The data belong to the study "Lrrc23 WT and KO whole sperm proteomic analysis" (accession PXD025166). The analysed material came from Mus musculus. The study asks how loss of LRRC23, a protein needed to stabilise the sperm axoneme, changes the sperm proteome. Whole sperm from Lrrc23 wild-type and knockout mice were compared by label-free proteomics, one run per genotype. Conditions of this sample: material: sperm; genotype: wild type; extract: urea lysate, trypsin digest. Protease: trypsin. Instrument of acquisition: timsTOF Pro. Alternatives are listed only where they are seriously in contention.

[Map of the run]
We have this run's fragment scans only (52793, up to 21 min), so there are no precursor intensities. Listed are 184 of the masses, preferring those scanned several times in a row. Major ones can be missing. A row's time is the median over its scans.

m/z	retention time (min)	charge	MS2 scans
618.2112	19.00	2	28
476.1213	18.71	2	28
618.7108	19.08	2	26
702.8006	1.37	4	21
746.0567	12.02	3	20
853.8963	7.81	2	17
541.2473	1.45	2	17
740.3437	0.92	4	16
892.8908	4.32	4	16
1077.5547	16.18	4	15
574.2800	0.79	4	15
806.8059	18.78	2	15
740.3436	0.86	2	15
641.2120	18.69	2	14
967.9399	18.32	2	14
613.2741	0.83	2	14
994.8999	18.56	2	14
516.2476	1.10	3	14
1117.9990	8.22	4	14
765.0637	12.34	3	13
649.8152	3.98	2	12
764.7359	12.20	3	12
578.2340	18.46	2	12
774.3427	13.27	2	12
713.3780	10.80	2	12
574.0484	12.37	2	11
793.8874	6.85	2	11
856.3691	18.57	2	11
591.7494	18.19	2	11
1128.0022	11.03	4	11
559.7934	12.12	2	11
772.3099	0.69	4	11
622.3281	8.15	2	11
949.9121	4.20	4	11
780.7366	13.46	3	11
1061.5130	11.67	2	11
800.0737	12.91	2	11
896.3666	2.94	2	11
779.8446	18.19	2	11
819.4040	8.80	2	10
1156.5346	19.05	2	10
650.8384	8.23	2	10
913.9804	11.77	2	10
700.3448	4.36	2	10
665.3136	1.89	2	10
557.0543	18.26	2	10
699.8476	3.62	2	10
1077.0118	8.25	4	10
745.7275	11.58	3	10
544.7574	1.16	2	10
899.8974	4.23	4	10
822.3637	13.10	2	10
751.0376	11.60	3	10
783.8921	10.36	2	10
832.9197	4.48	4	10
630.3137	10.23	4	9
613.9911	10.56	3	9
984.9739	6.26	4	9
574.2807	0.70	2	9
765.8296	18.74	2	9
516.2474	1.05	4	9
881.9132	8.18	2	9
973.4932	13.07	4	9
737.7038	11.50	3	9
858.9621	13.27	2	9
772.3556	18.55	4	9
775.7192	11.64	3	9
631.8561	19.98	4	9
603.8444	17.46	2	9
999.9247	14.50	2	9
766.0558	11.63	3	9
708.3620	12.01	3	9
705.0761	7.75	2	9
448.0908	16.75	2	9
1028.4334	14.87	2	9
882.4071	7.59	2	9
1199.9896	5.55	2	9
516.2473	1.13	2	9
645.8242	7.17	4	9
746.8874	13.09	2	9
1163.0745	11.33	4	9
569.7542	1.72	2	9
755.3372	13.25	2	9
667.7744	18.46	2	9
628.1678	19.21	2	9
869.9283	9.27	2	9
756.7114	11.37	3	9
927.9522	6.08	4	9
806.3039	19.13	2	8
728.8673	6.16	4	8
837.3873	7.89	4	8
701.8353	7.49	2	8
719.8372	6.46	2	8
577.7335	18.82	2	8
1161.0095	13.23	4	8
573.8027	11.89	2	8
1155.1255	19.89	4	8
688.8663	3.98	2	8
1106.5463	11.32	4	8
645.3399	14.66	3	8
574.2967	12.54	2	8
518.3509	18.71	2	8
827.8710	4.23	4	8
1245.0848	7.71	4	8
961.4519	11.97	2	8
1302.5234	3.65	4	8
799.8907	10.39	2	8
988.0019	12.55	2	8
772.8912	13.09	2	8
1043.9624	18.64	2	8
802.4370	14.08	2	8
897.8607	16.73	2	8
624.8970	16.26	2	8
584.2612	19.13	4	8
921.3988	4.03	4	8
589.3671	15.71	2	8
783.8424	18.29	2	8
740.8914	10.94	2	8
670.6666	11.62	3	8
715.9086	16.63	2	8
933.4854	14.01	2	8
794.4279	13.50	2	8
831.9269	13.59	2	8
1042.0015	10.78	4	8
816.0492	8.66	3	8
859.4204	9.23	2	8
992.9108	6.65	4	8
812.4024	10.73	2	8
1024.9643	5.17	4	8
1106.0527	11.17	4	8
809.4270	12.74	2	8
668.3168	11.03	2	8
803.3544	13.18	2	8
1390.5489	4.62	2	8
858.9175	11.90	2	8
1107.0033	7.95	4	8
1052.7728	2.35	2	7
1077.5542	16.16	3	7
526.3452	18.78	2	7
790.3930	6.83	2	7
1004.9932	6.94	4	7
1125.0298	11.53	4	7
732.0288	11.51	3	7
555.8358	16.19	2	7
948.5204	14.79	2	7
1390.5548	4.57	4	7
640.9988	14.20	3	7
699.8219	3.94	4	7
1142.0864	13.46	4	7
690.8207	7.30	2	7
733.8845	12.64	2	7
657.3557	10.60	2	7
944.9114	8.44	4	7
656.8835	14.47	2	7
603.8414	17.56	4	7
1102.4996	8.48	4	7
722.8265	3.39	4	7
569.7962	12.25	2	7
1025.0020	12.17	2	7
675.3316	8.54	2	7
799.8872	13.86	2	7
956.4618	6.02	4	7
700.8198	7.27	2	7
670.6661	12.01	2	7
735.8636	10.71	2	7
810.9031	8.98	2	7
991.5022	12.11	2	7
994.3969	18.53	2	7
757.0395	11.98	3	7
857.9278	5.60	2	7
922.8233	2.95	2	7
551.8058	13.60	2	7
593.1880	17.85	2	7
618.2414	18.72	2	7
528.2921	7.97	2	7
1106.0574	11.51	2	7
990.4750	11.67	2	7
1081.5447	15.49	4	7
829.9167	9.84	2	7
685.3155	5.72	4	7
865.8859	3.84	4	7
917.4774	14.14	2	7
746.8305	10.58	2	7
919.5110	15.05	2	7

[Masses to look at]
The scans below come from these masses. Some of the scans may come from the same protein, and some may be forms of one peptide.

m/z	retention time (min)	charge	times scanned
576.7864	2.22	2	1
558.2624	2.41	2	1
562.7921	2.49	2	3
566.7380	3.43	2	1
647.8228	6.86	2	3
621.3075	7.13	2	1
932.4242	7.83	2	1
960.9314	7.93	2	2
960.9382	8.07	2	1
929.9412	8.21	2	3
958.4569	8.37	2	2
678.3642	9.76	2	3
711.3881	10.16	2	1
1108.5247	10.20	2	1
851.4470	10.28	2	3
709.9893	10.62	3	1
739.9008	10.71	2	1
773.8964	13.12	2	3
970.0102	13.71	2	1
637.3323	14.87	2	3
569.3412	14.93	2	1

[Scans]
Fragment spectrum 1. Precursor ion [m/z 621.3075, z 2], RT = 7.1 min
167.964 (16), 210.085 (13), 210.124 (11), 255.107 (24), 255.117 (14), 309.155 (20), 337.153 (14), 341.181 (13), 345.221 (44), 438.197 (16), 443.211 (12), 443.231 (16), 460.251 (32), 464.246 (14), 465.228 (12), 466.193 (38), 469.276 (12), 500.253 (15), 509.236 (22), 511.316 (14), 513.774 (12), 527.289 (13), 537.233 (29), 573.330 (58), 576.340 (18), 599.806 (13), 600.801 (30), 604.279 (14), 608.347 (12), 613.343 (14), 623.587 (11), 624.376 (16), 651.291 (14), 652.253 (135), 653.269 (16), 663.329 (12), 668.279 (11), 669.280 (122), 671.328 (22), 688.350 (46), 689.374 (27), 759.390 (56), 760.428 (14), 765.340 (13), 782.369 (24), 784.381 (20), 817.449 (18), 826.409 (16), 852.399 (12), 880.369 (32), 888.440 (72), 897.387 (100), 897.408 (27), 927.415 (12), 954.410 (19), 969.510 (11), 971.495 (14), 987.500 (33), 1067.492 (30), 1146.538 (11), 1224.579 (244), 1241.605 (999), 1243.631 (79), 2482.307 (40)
What each peak is: 345.221 [y_3]; 460.251 [y_4]; 573.330 [y_5]; 688.350 [y_6]; 669.280 [b_5]; 782.369 [b_6]; 897.408 [b_7]; 443.231 [y_4-NH3]; 671.328 [y_6-NH3]; 784.381 [y_7-H2O]; 537.233 [b_4-NH3]; 652.253 [b_5-NH3]; 765.340 [b_6-NH3]; 880.369 [b_7-NH3]; 1241.605 [parent]
Candidates, best first:
* YYLNDLDRVA (80%)

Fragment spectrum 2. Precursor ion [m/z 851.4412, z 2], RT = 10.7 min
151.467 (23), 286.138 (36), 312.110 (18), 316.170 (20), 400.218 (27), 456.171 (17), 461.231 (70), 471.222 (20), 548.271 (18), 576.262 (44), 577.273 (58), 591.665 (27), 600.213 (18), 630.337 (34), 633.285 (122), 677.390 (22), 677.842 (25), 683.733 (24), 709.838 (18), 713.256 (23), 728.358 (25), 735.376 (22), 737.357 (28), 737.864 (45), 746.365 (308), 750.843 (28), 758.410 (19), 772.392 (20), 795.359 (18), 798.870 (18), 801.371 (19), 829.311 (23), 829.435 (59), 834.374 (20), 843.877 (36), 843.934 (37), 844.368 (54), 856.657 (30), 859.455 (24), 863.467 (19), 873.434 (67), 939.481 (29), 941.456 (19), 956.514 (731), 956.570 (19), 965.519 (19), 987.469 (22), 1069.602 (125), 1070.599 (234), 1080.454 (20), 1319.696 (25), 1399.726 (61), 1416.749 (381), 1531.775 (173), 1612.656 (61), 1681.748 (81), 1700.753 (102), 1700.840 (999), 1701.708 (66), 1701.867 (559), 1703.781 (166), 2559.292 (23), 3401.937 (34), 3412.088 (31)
What each peak is: 758.410 [y_6]; 859.455 [y_7]; 956.514 [y_8]; 1069.602 [y_9]; 1319.696 [y_11]; 1416.749 [y_12]; 1531.775 [y_13]; 286.138 [b_3]; 633.285 [b_6]; 746.365 [b_7]; 939.481 [y_8-NH3]; 1399.726 [y_12-NH3]; 728.358 [b_7-H2O]; 1701.867 [parent]; 471.222 [internal-QQDV]
Candidates, best first:
* VADPSYLPTQQDVLR (99%)

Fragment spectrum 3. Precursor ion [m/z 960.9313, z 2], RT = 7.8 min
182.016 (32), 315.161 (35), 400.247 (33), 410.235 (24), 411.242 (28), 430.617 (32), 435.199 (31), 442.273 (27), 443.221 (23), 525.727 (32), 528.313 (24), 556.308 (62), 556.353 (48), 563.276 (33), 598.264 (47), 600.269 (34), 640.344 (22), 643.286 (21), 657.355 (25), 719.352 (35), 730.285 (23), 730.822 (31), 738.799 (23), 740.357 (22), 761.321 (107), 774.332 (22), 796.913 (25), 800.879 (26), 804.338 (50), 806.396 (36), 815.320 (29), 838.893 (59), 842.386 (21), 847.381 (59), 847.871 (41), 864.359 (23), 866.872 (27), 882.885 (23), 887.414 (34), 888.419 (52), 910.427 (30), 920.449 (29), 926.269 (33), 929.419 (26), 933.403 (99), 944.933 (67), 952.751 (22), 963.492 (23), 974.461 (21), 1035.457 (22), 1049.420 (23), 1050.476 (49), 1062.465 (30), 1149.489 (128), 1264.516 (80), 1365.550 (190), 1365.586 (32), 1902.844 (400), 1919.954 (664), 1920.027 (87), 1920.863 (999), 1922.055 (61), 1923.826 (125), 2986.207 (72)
What each peak is: nothing assigned
Candidates, best first: unidentified

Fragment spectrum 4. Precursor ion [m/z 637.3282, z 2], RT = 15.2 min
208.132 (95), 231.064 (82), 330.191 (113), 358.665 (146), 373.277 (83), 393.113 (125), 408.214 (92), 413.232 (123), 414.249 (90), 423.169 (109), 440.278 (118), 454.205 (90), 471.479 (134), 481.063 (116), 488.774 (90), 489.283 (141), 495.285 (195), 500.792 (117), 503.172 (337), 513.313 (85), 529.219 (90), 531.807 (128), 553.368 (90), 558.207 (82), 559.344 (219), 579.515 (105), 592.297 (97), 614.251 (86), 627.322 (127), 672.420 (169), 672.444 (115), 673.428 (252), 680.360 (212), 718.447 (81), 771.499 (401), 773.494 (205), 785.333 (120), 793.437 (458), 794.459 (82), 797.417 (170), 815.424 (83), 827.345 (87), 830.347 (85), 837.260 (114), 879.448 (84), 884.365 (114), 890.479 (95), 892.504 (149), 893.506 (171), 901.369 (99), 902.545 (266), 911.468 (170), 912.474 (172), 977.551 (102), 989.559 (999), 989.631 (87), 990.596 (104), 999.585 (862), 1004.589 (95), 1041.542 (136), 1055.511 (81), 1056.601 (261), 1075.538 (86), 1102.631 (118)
What each peak is: 373.277 [y_3]; 559.344 [y_5]; 672.420 [y_6]; 771.499 [y_7]; 902.545 [y_8]; 999.585 [y_9]; 1056.601 [y_10]; 503.172 [b_4]; 830.347 [b_7]; 901.369 [b_8]
Candidates, best first:
* [+57.0215]-C[+57.0215]GPMVLDALIK (90%)

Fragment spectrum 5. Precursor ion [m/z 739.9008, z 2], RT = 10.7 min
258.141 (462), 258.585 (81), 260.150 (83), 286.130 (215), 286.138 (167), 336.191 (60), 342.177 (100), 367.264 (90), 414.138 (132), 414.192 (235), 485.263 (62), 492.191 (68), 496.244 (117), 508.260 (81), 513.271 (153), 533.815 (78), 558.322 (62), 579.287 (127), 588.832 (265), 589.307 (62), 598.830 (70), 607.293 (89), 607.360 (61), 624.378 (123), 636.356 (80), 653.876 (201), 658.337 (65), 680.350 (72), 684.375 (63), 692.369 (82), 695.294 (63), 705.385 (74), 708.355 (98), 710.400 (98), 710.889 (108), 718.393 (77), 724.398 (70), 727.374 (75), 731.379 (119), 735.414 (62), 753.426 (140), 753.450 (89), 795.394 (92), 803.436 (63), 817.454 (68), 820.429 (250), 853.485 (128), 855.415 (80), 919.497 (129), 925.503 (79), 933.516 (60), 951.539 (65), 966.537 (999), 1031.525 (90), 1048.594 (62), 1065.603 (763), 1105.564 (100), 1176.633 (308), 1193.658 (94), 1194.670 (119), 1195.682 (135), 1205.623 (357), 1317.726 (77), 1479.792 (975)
What each peak is: 624.378 [y_5]; 753.426 [y_6]; 966.537 [y_8]; 1065.603 [y_9]; 1193.658 [y_10]; 653.876 [y_11²⁺]; 286.138 [b_2]; 414.192 [b_3]; 513.271 [b_4]; 855.415 [b_7]; 1105.564 [b_9]; 607.360 [y_5-NH3]; 735.414 [y_6-H2O]; 1048.594 [y_9-NH3]; 1176.633 [y_10-NH3]; 496.244 [b_4-NH3]; 708.355 [b_6-H2O]; 658.337 [b_11-NH3²⁺]; 258.141 [a_2]; 731.379 [parent-NH3²⁺]; 342.177 [internal-QVN]; 1194.670 [y_10 isotope]; 1195.682 [y_10 2nd isotope]
Candidates, best first:
* [+57.0215]-DLQVNVEHLVQK (80%)
* D[+57.0215]LQVNVEHLVQK (10%)
Same sequence; the site is what is uncertain.

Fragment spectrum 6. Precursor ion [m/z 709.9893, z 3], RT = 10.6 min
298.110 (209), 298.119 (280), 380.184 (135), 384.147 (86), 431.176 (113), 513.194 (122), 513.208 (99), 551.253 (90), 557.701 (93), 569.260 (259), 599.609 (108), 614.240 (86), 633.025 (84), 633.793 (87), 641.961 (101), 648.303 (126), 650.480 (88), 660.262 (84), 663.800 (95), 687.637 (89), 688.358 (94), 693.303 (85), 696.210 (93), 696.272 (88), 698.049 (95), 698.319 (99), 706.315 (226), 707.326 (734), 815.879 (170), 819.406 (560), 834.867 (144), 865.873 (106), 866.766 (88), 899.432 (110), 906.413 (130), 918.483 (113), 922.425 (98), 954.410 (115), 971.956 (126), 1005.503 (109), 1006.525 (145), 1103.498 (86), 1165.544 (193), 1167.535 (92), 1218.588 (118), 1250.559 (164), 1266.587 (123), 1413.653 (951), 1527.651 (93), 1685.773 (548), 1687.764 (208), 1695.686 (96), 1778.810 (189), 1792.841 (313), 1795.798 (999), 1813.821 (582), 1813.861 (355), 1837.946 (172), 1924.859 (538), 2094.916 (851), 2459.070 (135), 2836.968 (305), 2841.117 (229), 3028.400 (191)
What each peak is: 569.260 [y_5]; 706.315 [y_6]; 819.406 [y_7]; 918.483 [y_8]; 1005.503 [y_9]; 1165.544 [y_10]; 1266.587 [y_11]; 633.793 [y_11²⁺]; 1413.653 [y_12]; 707.326 [y_12²⁺]; 1685.773 [y_15]; 1813.821 [y_16]; 551.253 [y_5-H2O]; 698.319 [y_12-H2O²⁺]; 834.867 [y_15-NH3²⁺]; 1795.798 [y_16-H2O]; 1924.859 [y_17-NH3]; 298.119 [b_2-NH3]
Candidates, best first:
* WQQGNTFTC[+57.0215]SVLHEGLHN (99%)

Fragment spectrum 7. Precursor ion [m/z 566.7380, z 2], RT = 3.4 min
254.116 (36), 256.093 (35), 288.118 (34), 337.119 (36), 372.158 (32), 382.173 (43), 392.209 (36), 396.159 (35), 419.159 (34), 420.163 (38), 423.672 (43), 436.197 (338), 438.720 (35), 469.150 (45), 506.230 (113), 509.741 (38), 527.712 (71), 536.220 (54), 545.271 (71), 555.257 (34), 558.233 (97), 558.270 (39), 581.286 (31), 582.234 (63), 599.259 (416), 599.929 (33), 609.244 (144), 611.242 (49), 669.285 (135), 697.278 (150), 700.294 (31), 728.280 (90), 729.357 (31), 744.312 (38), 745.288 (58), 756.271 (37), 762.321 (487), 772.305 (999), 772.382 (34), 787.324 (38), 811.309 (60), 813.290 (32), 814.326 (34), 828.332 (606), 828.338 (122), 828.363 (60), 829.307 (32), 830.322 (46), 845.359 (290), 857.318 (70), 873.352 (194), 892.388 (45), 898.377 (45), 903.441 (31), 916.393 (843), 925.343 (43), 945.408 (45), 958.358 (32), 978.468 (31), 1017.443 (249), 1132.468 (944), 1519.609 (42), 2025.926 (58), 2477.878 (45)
What each peak is: 845.359 [y_7]; 916.393 [y_8]; 288.118 [b_3]; 829.307 [b_8]; 958.358 [b_9]; 828.338 [y_7-NH3]; 898.377 [y_8-H2O]; 811.309 [b_8-H2O]; 558.233 [parent-NH3²⁺]; 1132.468 [parent]
Candidates, best first:
* SEAAPEEDER (90%)

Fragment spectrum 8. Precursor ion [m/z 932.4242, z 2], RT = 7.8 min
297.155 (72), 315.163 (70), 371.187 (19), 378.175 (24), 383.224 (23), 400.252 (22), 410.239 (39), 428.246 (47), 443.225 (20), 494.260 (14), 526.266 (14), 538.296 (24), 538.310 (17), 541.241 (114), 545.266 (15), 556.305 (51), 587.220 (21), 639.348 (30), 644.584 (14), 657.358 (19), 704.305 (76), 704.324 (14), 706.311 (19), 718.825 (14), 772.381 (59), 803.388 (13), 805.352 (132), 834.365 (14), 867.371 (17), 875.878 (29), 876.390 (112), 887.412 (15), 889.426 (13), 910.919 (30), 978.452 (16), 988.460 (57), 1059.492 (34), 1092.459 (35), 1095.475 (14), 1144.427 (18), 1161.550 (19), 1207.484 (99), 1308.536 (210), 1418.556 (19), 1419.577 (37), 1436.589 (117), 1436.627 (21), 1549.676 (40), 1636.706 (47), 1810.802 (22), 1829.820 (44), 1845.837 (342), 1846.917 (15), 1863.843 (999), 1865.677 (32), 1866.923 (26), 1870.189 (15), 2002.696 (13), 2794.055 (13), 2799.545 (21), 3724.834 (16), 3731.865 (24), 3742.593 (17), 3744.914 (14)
What each peak is: 378.175 [y_3]; 541.241 [y_4]; 704.305 [y_5]; 805.352 [y_6]; 876.390 [y_7]; 1092.459 [y_9]; 1207.484 [y_10]; 1308.536 [y_11]; 1436.589 [y_12]; 1549.676 [y_13]; 1636.706 [y_14]; 875.878 [y_15²⁺]; 315.163 [b_3]; 428.246 [b_4]; 556.305 [b_5]; 657.358 [b_6]; 772.381 [b_7]; 887.412 [b_8]; 988.460 [b_9]; 1059.492 [b_10]; 1419.577 [y_12-NH3]; 867.371 [y_15-NH3²⁺]; 297.155 [b_3-H2O]; 410.239 [b_4-H2O]; 538.296 [b_5-H2O]; 639.348 [b_6-H2O]; 400.252 [a_4]; 1863.843 [parent]; 443.225 [internal-NSLQ]
Candidates, best first:
* LNSLQTDDTATYYC[+57.0215]AK (99%)

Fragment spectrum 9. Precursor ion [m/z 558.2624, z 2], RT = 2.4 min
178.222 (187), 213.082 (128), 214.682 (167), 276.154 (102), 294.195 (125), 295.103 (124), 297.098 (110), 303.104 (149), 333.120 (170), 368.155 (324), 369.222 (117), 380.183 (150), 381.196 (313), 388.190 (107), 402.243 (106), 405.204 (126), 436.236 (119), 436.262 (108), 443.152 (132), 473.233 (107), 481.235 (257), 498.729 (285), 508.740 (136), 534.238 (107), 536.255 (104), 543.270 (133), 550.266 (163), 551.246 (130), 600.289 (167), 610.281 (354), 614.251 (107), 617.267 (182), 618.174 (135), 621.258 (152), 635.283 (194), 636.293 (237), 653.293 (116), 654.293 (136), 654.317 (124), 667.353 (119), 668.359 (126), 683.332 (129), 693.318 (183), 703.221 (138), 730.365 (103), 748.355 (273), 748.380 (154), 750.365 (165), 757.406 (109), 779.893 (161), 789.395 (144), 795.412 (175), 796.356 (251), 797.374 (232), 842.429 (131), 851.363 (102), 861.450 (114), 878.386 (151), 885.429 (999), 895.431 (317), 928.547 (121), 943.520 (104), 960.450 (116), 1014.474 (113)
What each peak is: 276.154 [y_2]; 405.204 [y_3]; 534.238 [y_4]; 635.283 [y_5]; 748.380 [y_6]; 885.429 [y_7]; 1014.474 [y_8]; 368.155 [b_3]; 481.235 [b_4]; 617.267 [y_5-H2O]; 730.365 [y_6-H2O]; 498.729 [y_8-H2O²⁺]; 693.318 [b_6-H2O]
Candidates, best first:
* TEHLTEEEK (99%)

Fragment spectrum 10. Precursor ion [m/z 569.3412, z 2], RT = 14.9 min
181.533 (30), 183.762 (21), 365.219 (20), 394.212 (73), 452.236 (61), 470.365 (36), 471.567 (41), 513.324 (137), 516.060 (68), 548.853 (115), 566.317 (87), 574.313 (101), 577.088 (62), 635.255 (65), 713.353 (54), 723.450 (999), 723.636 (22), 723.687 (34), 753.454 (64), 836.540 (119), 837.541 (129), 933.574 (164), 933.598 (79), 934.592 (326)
What each peak is: 513.324 [y_5]; 723.450 [y_7]; 836.540 [y_8]; 933.598 [y_9]
Candidates, best first:
* GFPLPLPAGIR (90%)

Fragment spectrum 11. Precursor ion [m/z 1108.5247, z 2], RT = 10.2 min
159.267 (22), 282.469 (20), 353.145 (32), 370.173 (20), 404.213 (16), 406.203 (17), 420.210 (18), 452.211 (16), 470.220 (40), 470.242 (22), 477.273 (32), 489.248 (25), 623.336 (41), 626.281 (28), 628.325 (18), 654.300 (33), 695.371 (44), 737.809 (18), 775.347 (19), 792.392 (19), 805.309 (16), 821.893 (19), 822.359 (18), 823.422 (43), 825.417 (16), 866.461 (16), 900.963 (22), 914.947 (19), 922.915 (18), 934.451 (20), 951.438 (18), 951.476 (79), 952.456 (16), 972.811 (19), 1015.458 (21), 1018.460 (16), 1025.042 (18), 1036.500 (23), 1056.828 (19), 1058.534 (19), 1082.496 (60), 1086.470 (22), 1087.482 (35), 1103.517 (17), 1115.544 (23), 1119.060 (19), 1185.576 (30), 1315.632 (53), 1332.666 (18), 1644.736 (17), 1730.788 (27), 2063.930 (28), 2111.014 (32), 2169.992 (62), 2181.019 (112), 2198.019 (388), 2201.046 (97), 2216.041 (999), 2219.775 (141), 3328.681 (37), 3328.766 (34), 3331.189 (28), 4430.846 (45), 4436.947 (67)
What each peak is: 623.336 [y_5]; 823.422 [y_7]; 951.476 [y_8]; 1185.576 [y_10]; 821.893 [y_14²⁺]; 914.947 [y_16²⁺]; 775.347 [b_7]; 934.451 [y_8-NH3]; 370.173 [b_3-H2O]; 470.220 [b_4-NH3]; 2216.041 [parent]
Candidates, best first:
* [+57.0215]-QTTVSNSQQAYQEAFEISK (40%)

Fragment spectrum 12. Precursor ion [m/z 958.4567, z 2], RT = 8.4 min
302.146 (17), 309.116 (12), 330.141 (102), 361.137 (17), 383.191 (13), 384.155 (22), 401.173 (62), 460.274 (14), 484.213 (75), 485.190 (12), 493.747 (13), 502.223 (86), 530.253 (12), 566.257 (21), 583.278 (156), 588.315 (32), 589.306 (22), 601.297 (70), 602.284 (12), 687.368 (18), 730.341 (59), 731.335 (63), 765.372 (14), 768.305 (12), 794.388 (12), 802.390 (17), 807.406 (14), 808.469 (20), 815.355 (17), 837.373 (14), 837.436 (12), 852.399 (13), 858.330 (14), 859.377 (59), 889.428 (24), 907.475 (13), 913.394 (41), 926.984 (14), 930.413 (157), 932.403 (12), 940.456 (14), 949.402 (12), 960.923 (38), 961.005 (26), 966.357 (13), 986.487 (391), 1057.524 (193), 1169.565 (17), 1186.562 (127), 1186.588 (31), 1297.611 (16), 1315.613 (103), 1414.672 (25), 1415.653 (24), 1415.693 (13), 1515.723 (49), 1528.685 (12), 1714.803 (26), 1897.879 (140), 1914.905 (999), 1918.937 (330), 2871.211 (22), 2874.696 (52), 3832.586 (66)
What each peak is: 588.315 [y_6]; 687.368 [y_7]; 802.390 [y_8]; 889.428 [y_9]; 986.487 [y_10]; 493.747 [y_10²⁺]; 1057.524 [y_11]; 1186.562 [y_12]; 1315.613 [y_13]; 1414.672 [y_14]; 1515.723 [y_15]; 1714.803 [y_18]; 330.141 [b_4]; 401.173 [b_5]; 502.223 [b_6]; 601.297 [b_7]; 730.341 [b_8]; 859.377 [b_9]; 930.413 [b_10]; 1528.685 [b_16]; 1169.565 [y_12-NH3]; 1297.611 [y_13-H2O]; 484.213 [b_6-H2O]; 583.278 [b_7-H2O]; 302.146 [a_4]
Candidates, best first:
* [+57.0215]-SGGAATVEEAPSDVEAAAAR (65%)

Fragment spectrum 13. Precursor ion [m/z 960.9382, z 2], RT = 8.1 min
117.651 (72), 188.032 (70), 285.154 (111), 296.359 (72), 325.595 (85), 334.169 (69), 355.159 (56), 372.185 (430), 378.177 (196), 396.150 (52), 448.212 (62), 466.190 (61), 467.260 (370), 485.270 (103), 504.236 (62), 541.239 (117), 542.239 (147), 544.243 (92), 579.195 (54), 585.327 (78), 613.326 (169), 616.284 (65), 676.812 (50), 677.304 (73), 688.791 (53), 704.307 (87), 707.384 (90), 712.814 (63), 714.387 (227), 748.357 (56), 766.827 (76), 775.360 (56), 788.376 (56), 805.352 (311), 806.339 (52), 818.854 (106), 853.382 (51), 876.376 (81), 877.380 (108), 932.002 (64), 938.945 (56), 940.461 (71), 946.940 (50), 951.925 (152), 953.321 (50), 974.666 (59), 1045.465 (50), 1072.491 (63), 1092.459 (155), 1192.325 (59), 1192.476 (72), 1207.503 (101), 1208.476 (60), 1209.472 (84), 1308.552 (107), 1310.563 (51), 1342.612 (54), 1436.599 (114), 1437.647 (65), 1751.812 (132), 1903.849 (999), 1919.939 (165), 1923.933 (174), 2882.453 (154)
Relative to scan 8, this peptide measures about 57.03 Da heavier. Recurring here: that scan's y_4, y_5, y_6, y_7, y_9, y_10, y_11 and y_12. Shifted by that mass: that scan's b_3 to 372.185, b_4 to 485.270, b_5 to 613.326, b_6 to 714.387, b_9 to 1045.465.
What each peak is: 378.177 [y_3]; 541.239 [y_4]; 704.307 [y_5]; 805.352 [y_6]; 876.376 [y_7]; 1092.459 [y_9]; 1207.503 [y_10]; 1308.552 [y_11]; 1436.599 [y_12]; 818.854 [y_14²⁺]; 285.154 [b_2]; 372.185 [b_3]; 485.270 [b_4]; 613.326 [b_5]; 714.387 [b_6]; 1045.465 [b_9]; 766.827 [y_13-NH3²⁺]; 355.159 [b_3-NH3]; 467.260 [b_4-H2O]; 951.925 [parent-H2O²⁺]
Candidates, best first:
* [+57.0215]-LNSLQTDDTATYYC[+57.0215]AK (75%)

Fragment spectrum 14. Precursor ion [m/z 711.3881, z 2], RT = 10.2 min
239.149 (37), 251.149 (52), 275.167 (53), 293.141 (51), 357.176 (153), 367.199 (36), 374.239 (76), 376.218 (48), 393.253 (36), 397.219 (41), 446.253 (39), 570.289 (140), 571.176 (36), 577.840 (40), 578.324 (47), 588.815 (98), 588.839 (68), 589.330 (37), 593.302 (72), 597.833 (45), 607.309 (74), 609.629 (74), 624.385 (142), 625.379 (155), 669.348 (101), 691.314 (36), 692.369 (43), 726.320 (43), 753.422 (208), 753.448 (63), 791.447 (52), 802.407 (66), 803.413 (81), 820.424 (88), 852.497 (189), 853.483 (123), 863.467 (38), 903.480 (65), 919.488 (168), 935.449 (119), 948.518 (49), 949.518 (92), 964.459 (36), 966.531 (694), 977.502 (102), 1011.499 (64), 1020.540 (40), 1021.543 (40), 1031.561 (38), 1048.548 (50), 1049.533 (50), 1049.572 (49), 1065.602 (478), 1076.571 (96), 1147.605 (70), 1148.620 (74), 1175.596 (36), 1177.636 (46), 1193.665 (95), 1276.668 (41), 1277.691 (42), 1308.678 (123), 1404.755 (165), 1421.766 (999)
What each peak is: 275.167 [y_2]; 374.239 [y_3]; 624.385 [y_5]; 753.422 [y_6]; 852.497 [y_7]; 966.531 [y_8]; 1065.602 [y_9]; 1193.665 [y_10]; 357.176 [b_3]; 570.289 [b_5]; 669.348 [b_6]; 935.449 [b_8]; 1048.548 [b_9]; 1147.605 [b_10]; 948.518 [y_8-H2O]; 949.518 [y_8-NH3]; 588.815 [y_10-NH3²⁺]; 1020.540 [a_9]; 1421.766 [parent]; 251.149 [internal-HL]; 1021.543 [a_9 isotope]
Candidates, best first:
* DLQVNVEHLVQK (99%)

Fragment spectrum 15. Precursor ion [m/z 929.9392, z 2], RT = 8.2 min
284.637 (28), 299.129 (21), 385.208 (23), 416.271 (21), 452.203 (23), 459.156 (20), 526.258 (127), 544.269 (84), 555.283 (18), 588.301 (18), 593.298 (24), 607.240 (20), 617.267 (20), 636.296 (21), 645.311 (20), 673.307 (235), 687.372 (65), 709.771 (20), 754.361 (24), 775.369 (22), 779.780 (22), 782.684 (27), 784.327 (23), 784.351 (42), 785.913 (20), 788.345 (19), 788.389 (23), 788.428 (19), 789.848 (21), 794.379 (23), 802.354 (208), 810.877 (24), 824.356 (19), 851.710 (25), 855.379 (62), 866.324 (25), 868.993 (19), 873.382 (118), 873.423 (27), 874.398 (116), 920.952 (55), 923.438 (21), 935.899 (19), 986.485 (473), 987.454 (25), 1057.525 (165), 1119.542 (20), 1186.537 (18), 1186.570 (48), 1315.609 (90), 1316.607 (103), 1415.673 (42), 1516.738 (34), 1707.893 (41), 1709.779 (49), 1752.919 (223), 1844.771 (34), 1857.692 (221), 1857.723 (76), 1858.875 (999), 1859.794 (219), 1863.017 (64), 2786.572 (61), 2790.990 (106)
What each peak is: 588.301 [y_6]; 687.372 [y_7]; 986.485 [y_10]; 1057.525 [y_11]; 1186.570 [y_12]; 1315.609 [y_13]; 544.269 [b_7]; 673.307 [b_8]; 802.354 [b_9]; 873.382 [b_10]; 526.258 [b_7-H2O]; 784.351 [b_9-H2O]; 855.379 [b_10-H2O]; 920.952 [parent-H2O²⁺]; 1858.875 [parent]; 1316.607 [y_13 isotope]
Candidates, best first:
* SGGAATVEEAPSDVEAAAAR (90%)

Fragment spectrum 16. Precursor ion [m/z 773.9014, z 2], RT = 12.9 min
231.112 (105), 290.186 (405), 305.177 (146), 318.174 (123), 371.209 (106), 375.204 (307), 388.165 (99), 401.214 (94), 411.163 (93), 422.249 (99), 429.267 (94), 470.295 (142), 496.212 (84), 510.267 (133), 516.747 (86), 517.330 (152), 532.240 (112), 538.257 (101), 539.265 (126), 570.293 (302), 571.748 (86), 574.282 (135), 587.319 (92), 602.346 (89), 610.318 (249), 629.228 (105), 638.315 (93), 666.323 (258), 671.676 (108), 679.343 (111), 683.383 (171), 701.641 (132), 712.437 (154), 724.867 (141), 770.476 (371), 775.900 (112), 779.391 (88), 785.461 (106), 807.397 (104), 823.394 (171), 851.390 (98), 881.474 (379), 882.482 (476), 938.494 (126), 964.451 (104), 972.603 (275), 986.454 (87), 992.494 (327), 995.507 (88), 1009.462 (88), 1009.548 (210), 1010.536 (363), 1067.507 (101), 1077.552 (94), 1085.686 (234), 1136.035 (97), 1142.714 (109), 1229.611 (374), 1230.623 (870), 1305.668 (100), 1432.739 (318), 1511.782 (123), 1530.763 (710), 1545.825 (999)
What each peak is: 570.293 [y_4]; 683.383 [y_5]; 881.474 [y_7]; 1009.548 [y_8]; 1229.611 [y_10]; 375.204 [b_3]; 538.257 [b_4]; 666.323 [b_5]; 992.494 [y_8-NH3]; 290.186 [a_2]; 638.315 [internal-PTIYY]
Candidates, best first:
* [+57.0215]-LFGYQPTIYYPK (70%)

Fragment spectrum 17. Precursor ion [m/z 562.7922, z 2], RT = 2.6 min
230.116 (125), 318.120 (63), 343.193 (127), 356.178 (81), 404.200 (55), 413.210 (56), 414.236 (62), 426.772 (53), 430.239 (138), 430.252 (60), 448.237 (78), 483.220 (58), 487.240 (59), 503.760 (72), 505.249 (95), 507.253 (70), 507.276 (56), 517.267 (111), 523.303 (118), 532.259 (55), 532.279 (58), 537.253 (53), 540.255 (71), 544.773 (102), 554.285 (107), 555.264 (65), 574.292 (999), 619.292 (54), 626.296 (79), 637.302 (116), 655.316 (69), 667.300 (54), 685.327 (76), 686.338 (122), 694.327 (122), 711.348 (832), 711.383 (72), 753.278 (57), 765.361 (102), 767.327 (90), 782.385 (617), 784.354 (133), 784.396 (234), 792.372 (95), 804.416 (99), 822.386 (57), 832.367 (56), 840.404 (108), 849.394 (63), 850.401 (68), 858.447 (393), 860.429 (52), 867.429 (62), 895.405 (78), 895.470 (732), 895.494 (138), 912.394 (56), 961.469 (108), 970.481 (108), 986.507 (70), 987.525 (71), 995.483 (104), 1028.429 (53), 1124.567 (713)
What each peak is: 430.239 [y_4]; 517.267 [y_5]; 574.292 [y_6]; 711.348 [y_7]; 356.178 [y_7²⁺]; 782.385 [y_8]; 895.470 [y_9]; 448.237 [y_9²⁺]; 230.116 [b_2]; 343.193 [b_3]; 414.236 [b_4]; 413.210 [y_4-NH3]; 694.327 [y_7-NH3]; 765.361 [y_8-NH3]; 503.760 [y_10-NH3²⁺]; 554.285 [parent-NH3²⁺]; 1124.567 [parent]
Candidates, best first:
* TQLAHGSPTGR (99%)

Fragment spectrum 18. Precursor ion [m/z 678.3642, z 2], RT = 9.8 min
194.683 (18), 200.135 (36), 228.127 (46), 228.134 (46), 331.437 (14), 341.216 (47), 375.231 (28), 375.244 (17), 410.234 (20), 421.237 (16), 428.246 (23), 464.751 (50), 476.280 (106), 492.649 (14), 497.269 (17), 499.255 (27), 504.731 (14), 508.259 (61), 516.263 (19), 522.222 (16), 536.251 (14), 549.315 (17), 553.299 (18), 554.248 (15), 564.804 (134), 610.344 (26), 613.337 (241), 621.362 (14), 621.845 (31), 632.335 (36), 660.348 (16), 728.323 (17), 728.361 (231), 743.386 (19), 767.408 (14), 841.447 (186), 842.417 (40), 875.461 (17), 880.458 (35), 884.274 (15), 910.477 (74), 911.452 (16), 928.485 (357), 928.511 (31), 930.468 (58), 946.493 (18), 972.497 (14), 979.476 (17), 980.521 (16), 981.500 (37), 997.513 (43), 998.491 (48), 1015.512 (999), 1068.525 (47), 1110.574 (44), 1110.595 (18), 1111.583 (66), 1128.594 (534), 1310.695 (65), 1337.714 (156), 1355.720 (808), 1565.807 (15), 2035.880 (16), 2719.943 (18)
What each peak is: 375.231 [y_3]; 476.280 [y_4]; 613.337 [y_5]; 728.361 [y_6]; 841.447 [y_7]; 421.237 [y_7²⁺]; 928.485 [y_8]; 464.751 [y_8²⁺]; 1015.512 [y_9]; 508.259 [y_9²⁺]; 1128.594 [y_10]; 564.804 [y_10²⁺]; 228.134 [b_2]; 341.216 [b_3]; 428.246 [b_4]; 743.386 [b_7]; 880.458 [b_8]; 981.500 [b_9]; 1068.525 [b_10]; 910.477 [y_8-H2O]; 911.452 [y_8-NH3]; 997.513 [y_9-H2O]; 998.491 [y_9-NH3]; 499.255 [y_9-H2O²⁺]; 1110.595 [y_10-H2O]; 1111.583 [y_10-NH3]; 410.234 [b_4-H2O]; 497.269 [b_5-H2O]; 610.344 [b_6-H2O]; 200.135 [a_2]; 1355.720 [parent]
Candidates, best first:
* [+57.0215]-GLLSSLDHTSIR (70%)

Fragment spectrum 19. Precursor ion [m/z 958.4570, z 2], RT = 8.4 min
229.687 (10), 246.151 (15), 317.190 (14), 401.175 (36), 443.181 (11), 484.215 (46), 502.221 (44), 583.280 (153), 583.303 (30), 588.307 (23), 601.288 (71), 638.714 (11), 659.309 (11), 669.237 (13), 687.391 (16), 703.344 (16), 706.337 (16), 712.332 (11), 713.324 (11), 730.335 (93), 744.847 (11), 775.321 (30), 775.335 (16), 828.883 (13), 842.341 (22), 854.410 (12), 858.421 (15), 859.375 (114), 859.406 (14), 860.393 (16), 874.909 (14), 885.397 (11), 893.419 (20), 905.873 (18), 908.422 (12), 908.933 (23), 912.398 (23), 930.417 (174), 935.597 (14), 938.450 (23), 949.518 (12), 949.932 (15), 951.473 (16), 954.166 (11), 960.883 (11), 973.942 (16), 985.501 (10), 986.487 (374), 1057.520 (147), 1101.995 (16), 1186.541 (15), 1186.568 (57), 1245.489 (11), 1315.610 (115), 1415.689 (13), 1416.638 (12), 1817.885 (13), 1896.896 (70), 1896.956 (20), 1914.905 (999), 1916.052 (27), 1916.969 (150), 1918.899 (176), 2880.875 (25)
What each peak is: 317.190 [y_3]; 588.307 [y_6]; 986.487 [y_10]; 1057.520 [y_11]; 1186.568 [y_12]; 1315.610 [y_13]; 401.175 [b_5]; 502.221 [b_6]; 601.288 [b_7]; 730.335 [b_8]; 859.375 [b_9]; 930.417 [b_10]; 484.215 [b_6-H2O]; 583.280 [b_7-H2O]; 712.332 [b_8-H2O]; 912.398 [b_10-H2O]; 949.932 [parent-NH3²⁺]
Candidates, best first:
* [+57.0215]-SGGAATVEEAPSDVEAAAAR (35%)

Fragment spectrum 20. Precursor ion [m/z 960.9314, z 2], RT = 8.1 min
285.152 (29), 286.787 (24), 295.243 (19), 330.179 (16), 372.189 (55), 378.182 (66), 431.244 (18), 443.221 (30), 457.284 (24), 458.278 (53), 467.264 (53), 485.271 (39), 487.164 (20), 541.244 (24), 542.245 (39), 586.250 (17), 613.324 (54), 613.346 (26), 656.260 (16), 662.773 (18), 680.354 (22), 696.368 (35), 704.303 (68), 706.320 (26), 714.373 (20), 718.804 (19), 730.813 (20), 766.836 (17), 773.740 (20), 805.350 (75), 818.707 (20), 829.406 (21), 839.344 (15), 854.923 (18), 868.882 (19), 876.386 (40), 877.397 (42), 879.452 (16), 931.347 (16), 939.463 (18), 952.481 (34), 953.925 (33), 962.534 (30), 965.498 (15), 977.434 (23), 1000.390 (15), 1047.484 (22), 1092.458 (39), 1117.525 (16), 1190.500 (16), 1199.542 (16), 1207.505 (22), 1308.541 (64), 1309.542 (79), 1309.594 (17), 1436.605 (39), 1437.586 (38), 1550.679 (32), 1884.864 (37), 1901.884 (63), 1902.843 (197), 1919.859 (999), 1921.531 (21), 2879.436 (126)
Against scan 8, this peptide measures about 57.01 Da heavier. Shared peaks include scan 8's y_4, y_5, y_6, y_7, y_9, y_10, y_11 and y_12. Shifted by that mass: that scan's b_4 to 485.271, b_5 to 613.324, b_6 to 714.373, b_7 to 829.406.
What each peak is: 378.182 [y_3]; 541.244 [y_4]; 704.303 [y_5]; 805.350 [y_6]; 876.386 [y_7]; 977.434 [y_8]; 1092.458 [y_9]; 1207.505 [y_10]; 1308.541 [y_11]; 1436.605 [y_12]; 718.804 [y_12²⁺]; 285.152 [b_2]; 372.189 [b_3]; 485.271 [b_4]; 613.324 [b_5]; 714.373 [b_6]; 829.406 [b_7]; 766.836 [y_13-NH3²⁺]; 467.264 [b_4-H2O]; 696.368 [b_6-H2O]; 1199.542 [b_11-H2O]; 443.221 [internal-NSLQ]; 487.164 [internal-YYC[+57.0215]]; 877.397 [y_7 isotope]; 1309.542 [y_11 isotope]
Candidates, best first:
* [+57.0215]-LNSLQTDDTATYYC[+57.0215]AK (70%)

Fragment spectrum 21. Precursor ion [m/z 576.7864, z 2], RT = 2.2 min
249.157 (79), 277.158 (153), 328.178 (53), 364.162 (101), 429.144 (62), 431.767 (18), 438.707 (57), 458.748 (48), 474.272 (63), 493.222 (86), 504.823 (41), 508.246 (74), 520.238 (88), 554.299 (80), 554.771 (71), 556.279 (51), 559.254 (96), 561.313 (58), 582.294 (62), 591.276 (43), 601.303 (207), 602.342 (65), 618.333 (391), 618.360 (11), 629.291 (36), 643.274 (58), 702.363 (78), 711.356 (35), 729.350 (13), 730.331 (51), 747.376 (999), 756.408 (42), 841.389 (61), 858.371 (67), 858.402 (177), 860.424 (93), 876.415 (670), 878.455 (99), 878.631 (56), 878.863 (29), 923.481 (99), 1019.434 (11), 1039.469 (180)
What each peak is: 474.272 [y_3]; 561.313 [y_4]; 618.333 [y_5]; 747.376 [y_6]; 876.415 [y_7]; 438.707 [y_7²⁺]; 1039.469 [y_8]; 520.238 [y_8²⁺]; 277.158 [b_2]; 601.303 [y_5-NH3]; 729.350 [y_6-H2O]; 858.402 [y_7-H2O]; 249.157 [a_2]
Candidates, best first:
* LYEEGSNK[+57.0215]R (70%)

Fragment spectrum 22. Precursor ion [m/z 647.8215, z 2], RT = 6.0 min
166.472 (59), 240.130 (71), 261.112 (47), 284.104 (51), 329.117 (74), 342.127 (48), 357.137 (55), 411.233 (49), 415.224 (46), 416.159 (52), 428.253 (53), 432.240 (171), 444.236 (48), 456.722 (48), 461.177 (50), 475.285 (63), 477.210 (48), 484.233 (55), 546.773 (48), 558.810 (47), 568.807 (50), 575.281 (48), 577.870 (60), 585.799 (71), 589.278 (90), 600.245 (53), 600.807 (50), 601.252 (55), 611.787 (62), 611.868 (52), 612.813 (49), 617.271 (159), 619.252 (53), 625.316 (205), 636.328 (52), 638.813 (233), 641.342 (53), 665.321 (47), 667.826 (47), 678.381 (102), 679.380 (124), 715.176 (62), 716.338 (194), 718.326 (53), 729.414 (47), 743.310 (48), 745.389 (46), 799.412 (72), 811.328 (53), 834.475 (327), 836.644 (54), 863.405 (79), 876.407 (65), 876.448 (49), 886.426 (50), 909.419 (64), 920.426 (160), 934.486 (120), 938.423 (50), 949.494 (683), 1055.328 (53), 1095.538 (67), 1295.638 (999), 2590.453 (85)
What each peak is: 432.240 [y_4]; 678.381 [y_6]; 834.475 [y_8]; 949.494 [y_9]; 461.177 [b_3]; 617.271 [b_5]; 716.338 [b_6]; 863.405 [b_7]; 920.426 [b_8]; 415.224 [y_4-NH3]; 600.245 [b_5-NH3]; 589.278 [a_5]; 638.813 [parent-H2O²⁺]
Candidates, best first:
* [+57.0215]-C[+57.0215]KDGVVFGVEK (75%)
* C[+57.0215]K[+57.0215]DGVVFGVEK (10%)
Same sequence; the site is what is uncertain.

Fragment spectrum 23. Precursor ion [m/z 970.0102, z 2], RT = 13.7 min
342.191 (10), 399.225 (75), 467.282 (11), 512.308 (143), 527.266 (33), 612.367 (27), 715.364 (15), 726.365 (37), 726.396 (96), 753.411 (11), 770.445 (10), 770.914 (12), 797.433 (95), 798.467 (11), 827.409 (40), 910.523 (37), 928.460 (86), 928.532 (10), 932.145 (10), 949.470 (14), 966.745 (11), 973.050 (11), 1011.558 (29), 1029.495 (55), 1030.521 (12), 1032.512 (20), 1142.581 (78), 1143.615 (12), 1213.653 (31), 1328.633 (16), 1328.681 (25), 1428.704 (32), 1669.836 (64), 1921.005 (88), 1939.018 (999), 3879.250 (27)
What each peak is: 527.266 [y_4]; 726.365 [y_6]; 827.409 [y_7]; 928.460 [y_8]; 1029.495 [y_9]; 1142.581 [y_10]; 1328.633 [y_12]; 770.914 [y_14²⁺]; 1669.836 [y_15]; 399.225 [b_3]; 512.308 [b_4]; 726.396 [b_6]; 797.433 [b_7]; 910.523 [b_8]; 1011.558 [b_9]; 1213.653 [b_11]; 1939.018 [parent]
Candidates, best first:
* [+57.0215]-IVEIVDAITTTAQSHQR (75%)

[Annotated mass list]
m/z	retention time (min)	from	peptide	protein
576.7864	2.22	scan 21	LYEEGSNK[+57.0215]R (uncertain)	Psma3, if the peptide is right
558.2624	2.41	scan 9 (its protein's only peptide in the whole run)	TEHLTEEEK	Ankrd13a (rests on one peptide)
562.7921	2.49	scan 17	TQLAHGSPTGR	Gipc3 (or a close relative)
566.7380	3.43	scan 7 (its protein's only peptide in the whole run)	SEAAPEEDER	Atf3 (rests on one peptide)
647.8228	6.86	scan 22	[+57.0215]-C[+57.0215]KDGVVFGVEK (site uncertain)	Psma3
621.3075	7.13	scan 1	YYLNDLDRVA (uncertain)	Gnaq, if the peptide is right
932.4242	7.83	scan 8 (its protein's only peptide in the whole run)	LNSLQTDDTATYYC[+57.0215]AK	IgM heavy chain VDJ region (X5J4Q7) (rests on one peptide)
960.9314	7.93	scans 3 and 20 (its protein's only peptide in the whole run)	[+57.0215]-LNSLQTDDTATYYC[+57.0215]AK (uncertain)	IgM heavy chain VDJ region (X5J4Q7), if the peptide is right (rests on one peptide)
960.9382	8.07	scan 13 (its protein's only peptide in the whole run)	[+57.0215]-LNSLQTDDTATYYC[+57.0215]AK (uncertain)	IgM heavy chain VDJ region (X5J4Q7), if the peptide is right (rests on one peptide)
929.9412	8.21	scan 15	SGGAATVEEAPSDVEAAAAR	Gipc3
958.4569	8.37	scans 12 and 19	[+57.0215]-SGGAATVEEAPSDVEAAAAR (uncertain)	Gipc3, if the peptide is right
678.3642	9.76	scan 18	[+57.0215]-GLLSSLDHTSIR (uncertain)	Cyc1, if the peptide is right
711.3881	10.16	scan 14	DLQVNVEHLVQK	Pfkm
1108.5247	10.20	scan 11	[+57.0215]-QTTVSNSQQAYQEAFEISK (only a guess)	Ywhab, if the peptide is right
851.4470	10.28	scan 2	VADPSYLPTQQDVLR	Gnaq
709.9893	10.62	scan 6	WQQGNTFTC[+57.0215]SVLHEGLHN	-
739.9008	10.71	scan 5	[+57.0215]-DLQVNVEHLVQK (site uncertain)	Pfkm
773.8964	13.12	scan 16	[+57.0215]-LFGYQPTIYYPK (uncertain)	Naxe, if the peptide is right
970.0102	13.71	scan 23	[+57.0215]-IVEIVDAITTTAQSHQR (uncertain)	Pfkm, if the peptide is right
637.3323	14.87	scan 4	[+57.0215]-C[+57.0215]GPMVLDALIK	Sdhb
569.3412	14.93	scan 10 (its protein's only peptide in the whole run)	GFPLPLPAGIR	Bpi (rests on one peptide)

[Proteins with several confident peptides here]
- Scans 15 and 17: 2 peptides of PDZ domain-containing protein GIPC3 (Gipc3, Q8R5M0). These scans cover residues 26-36 and 211-230 of its 297 residues. 1 of the peptides could also come from a close relative. Scans 12 and 19 may belong here too.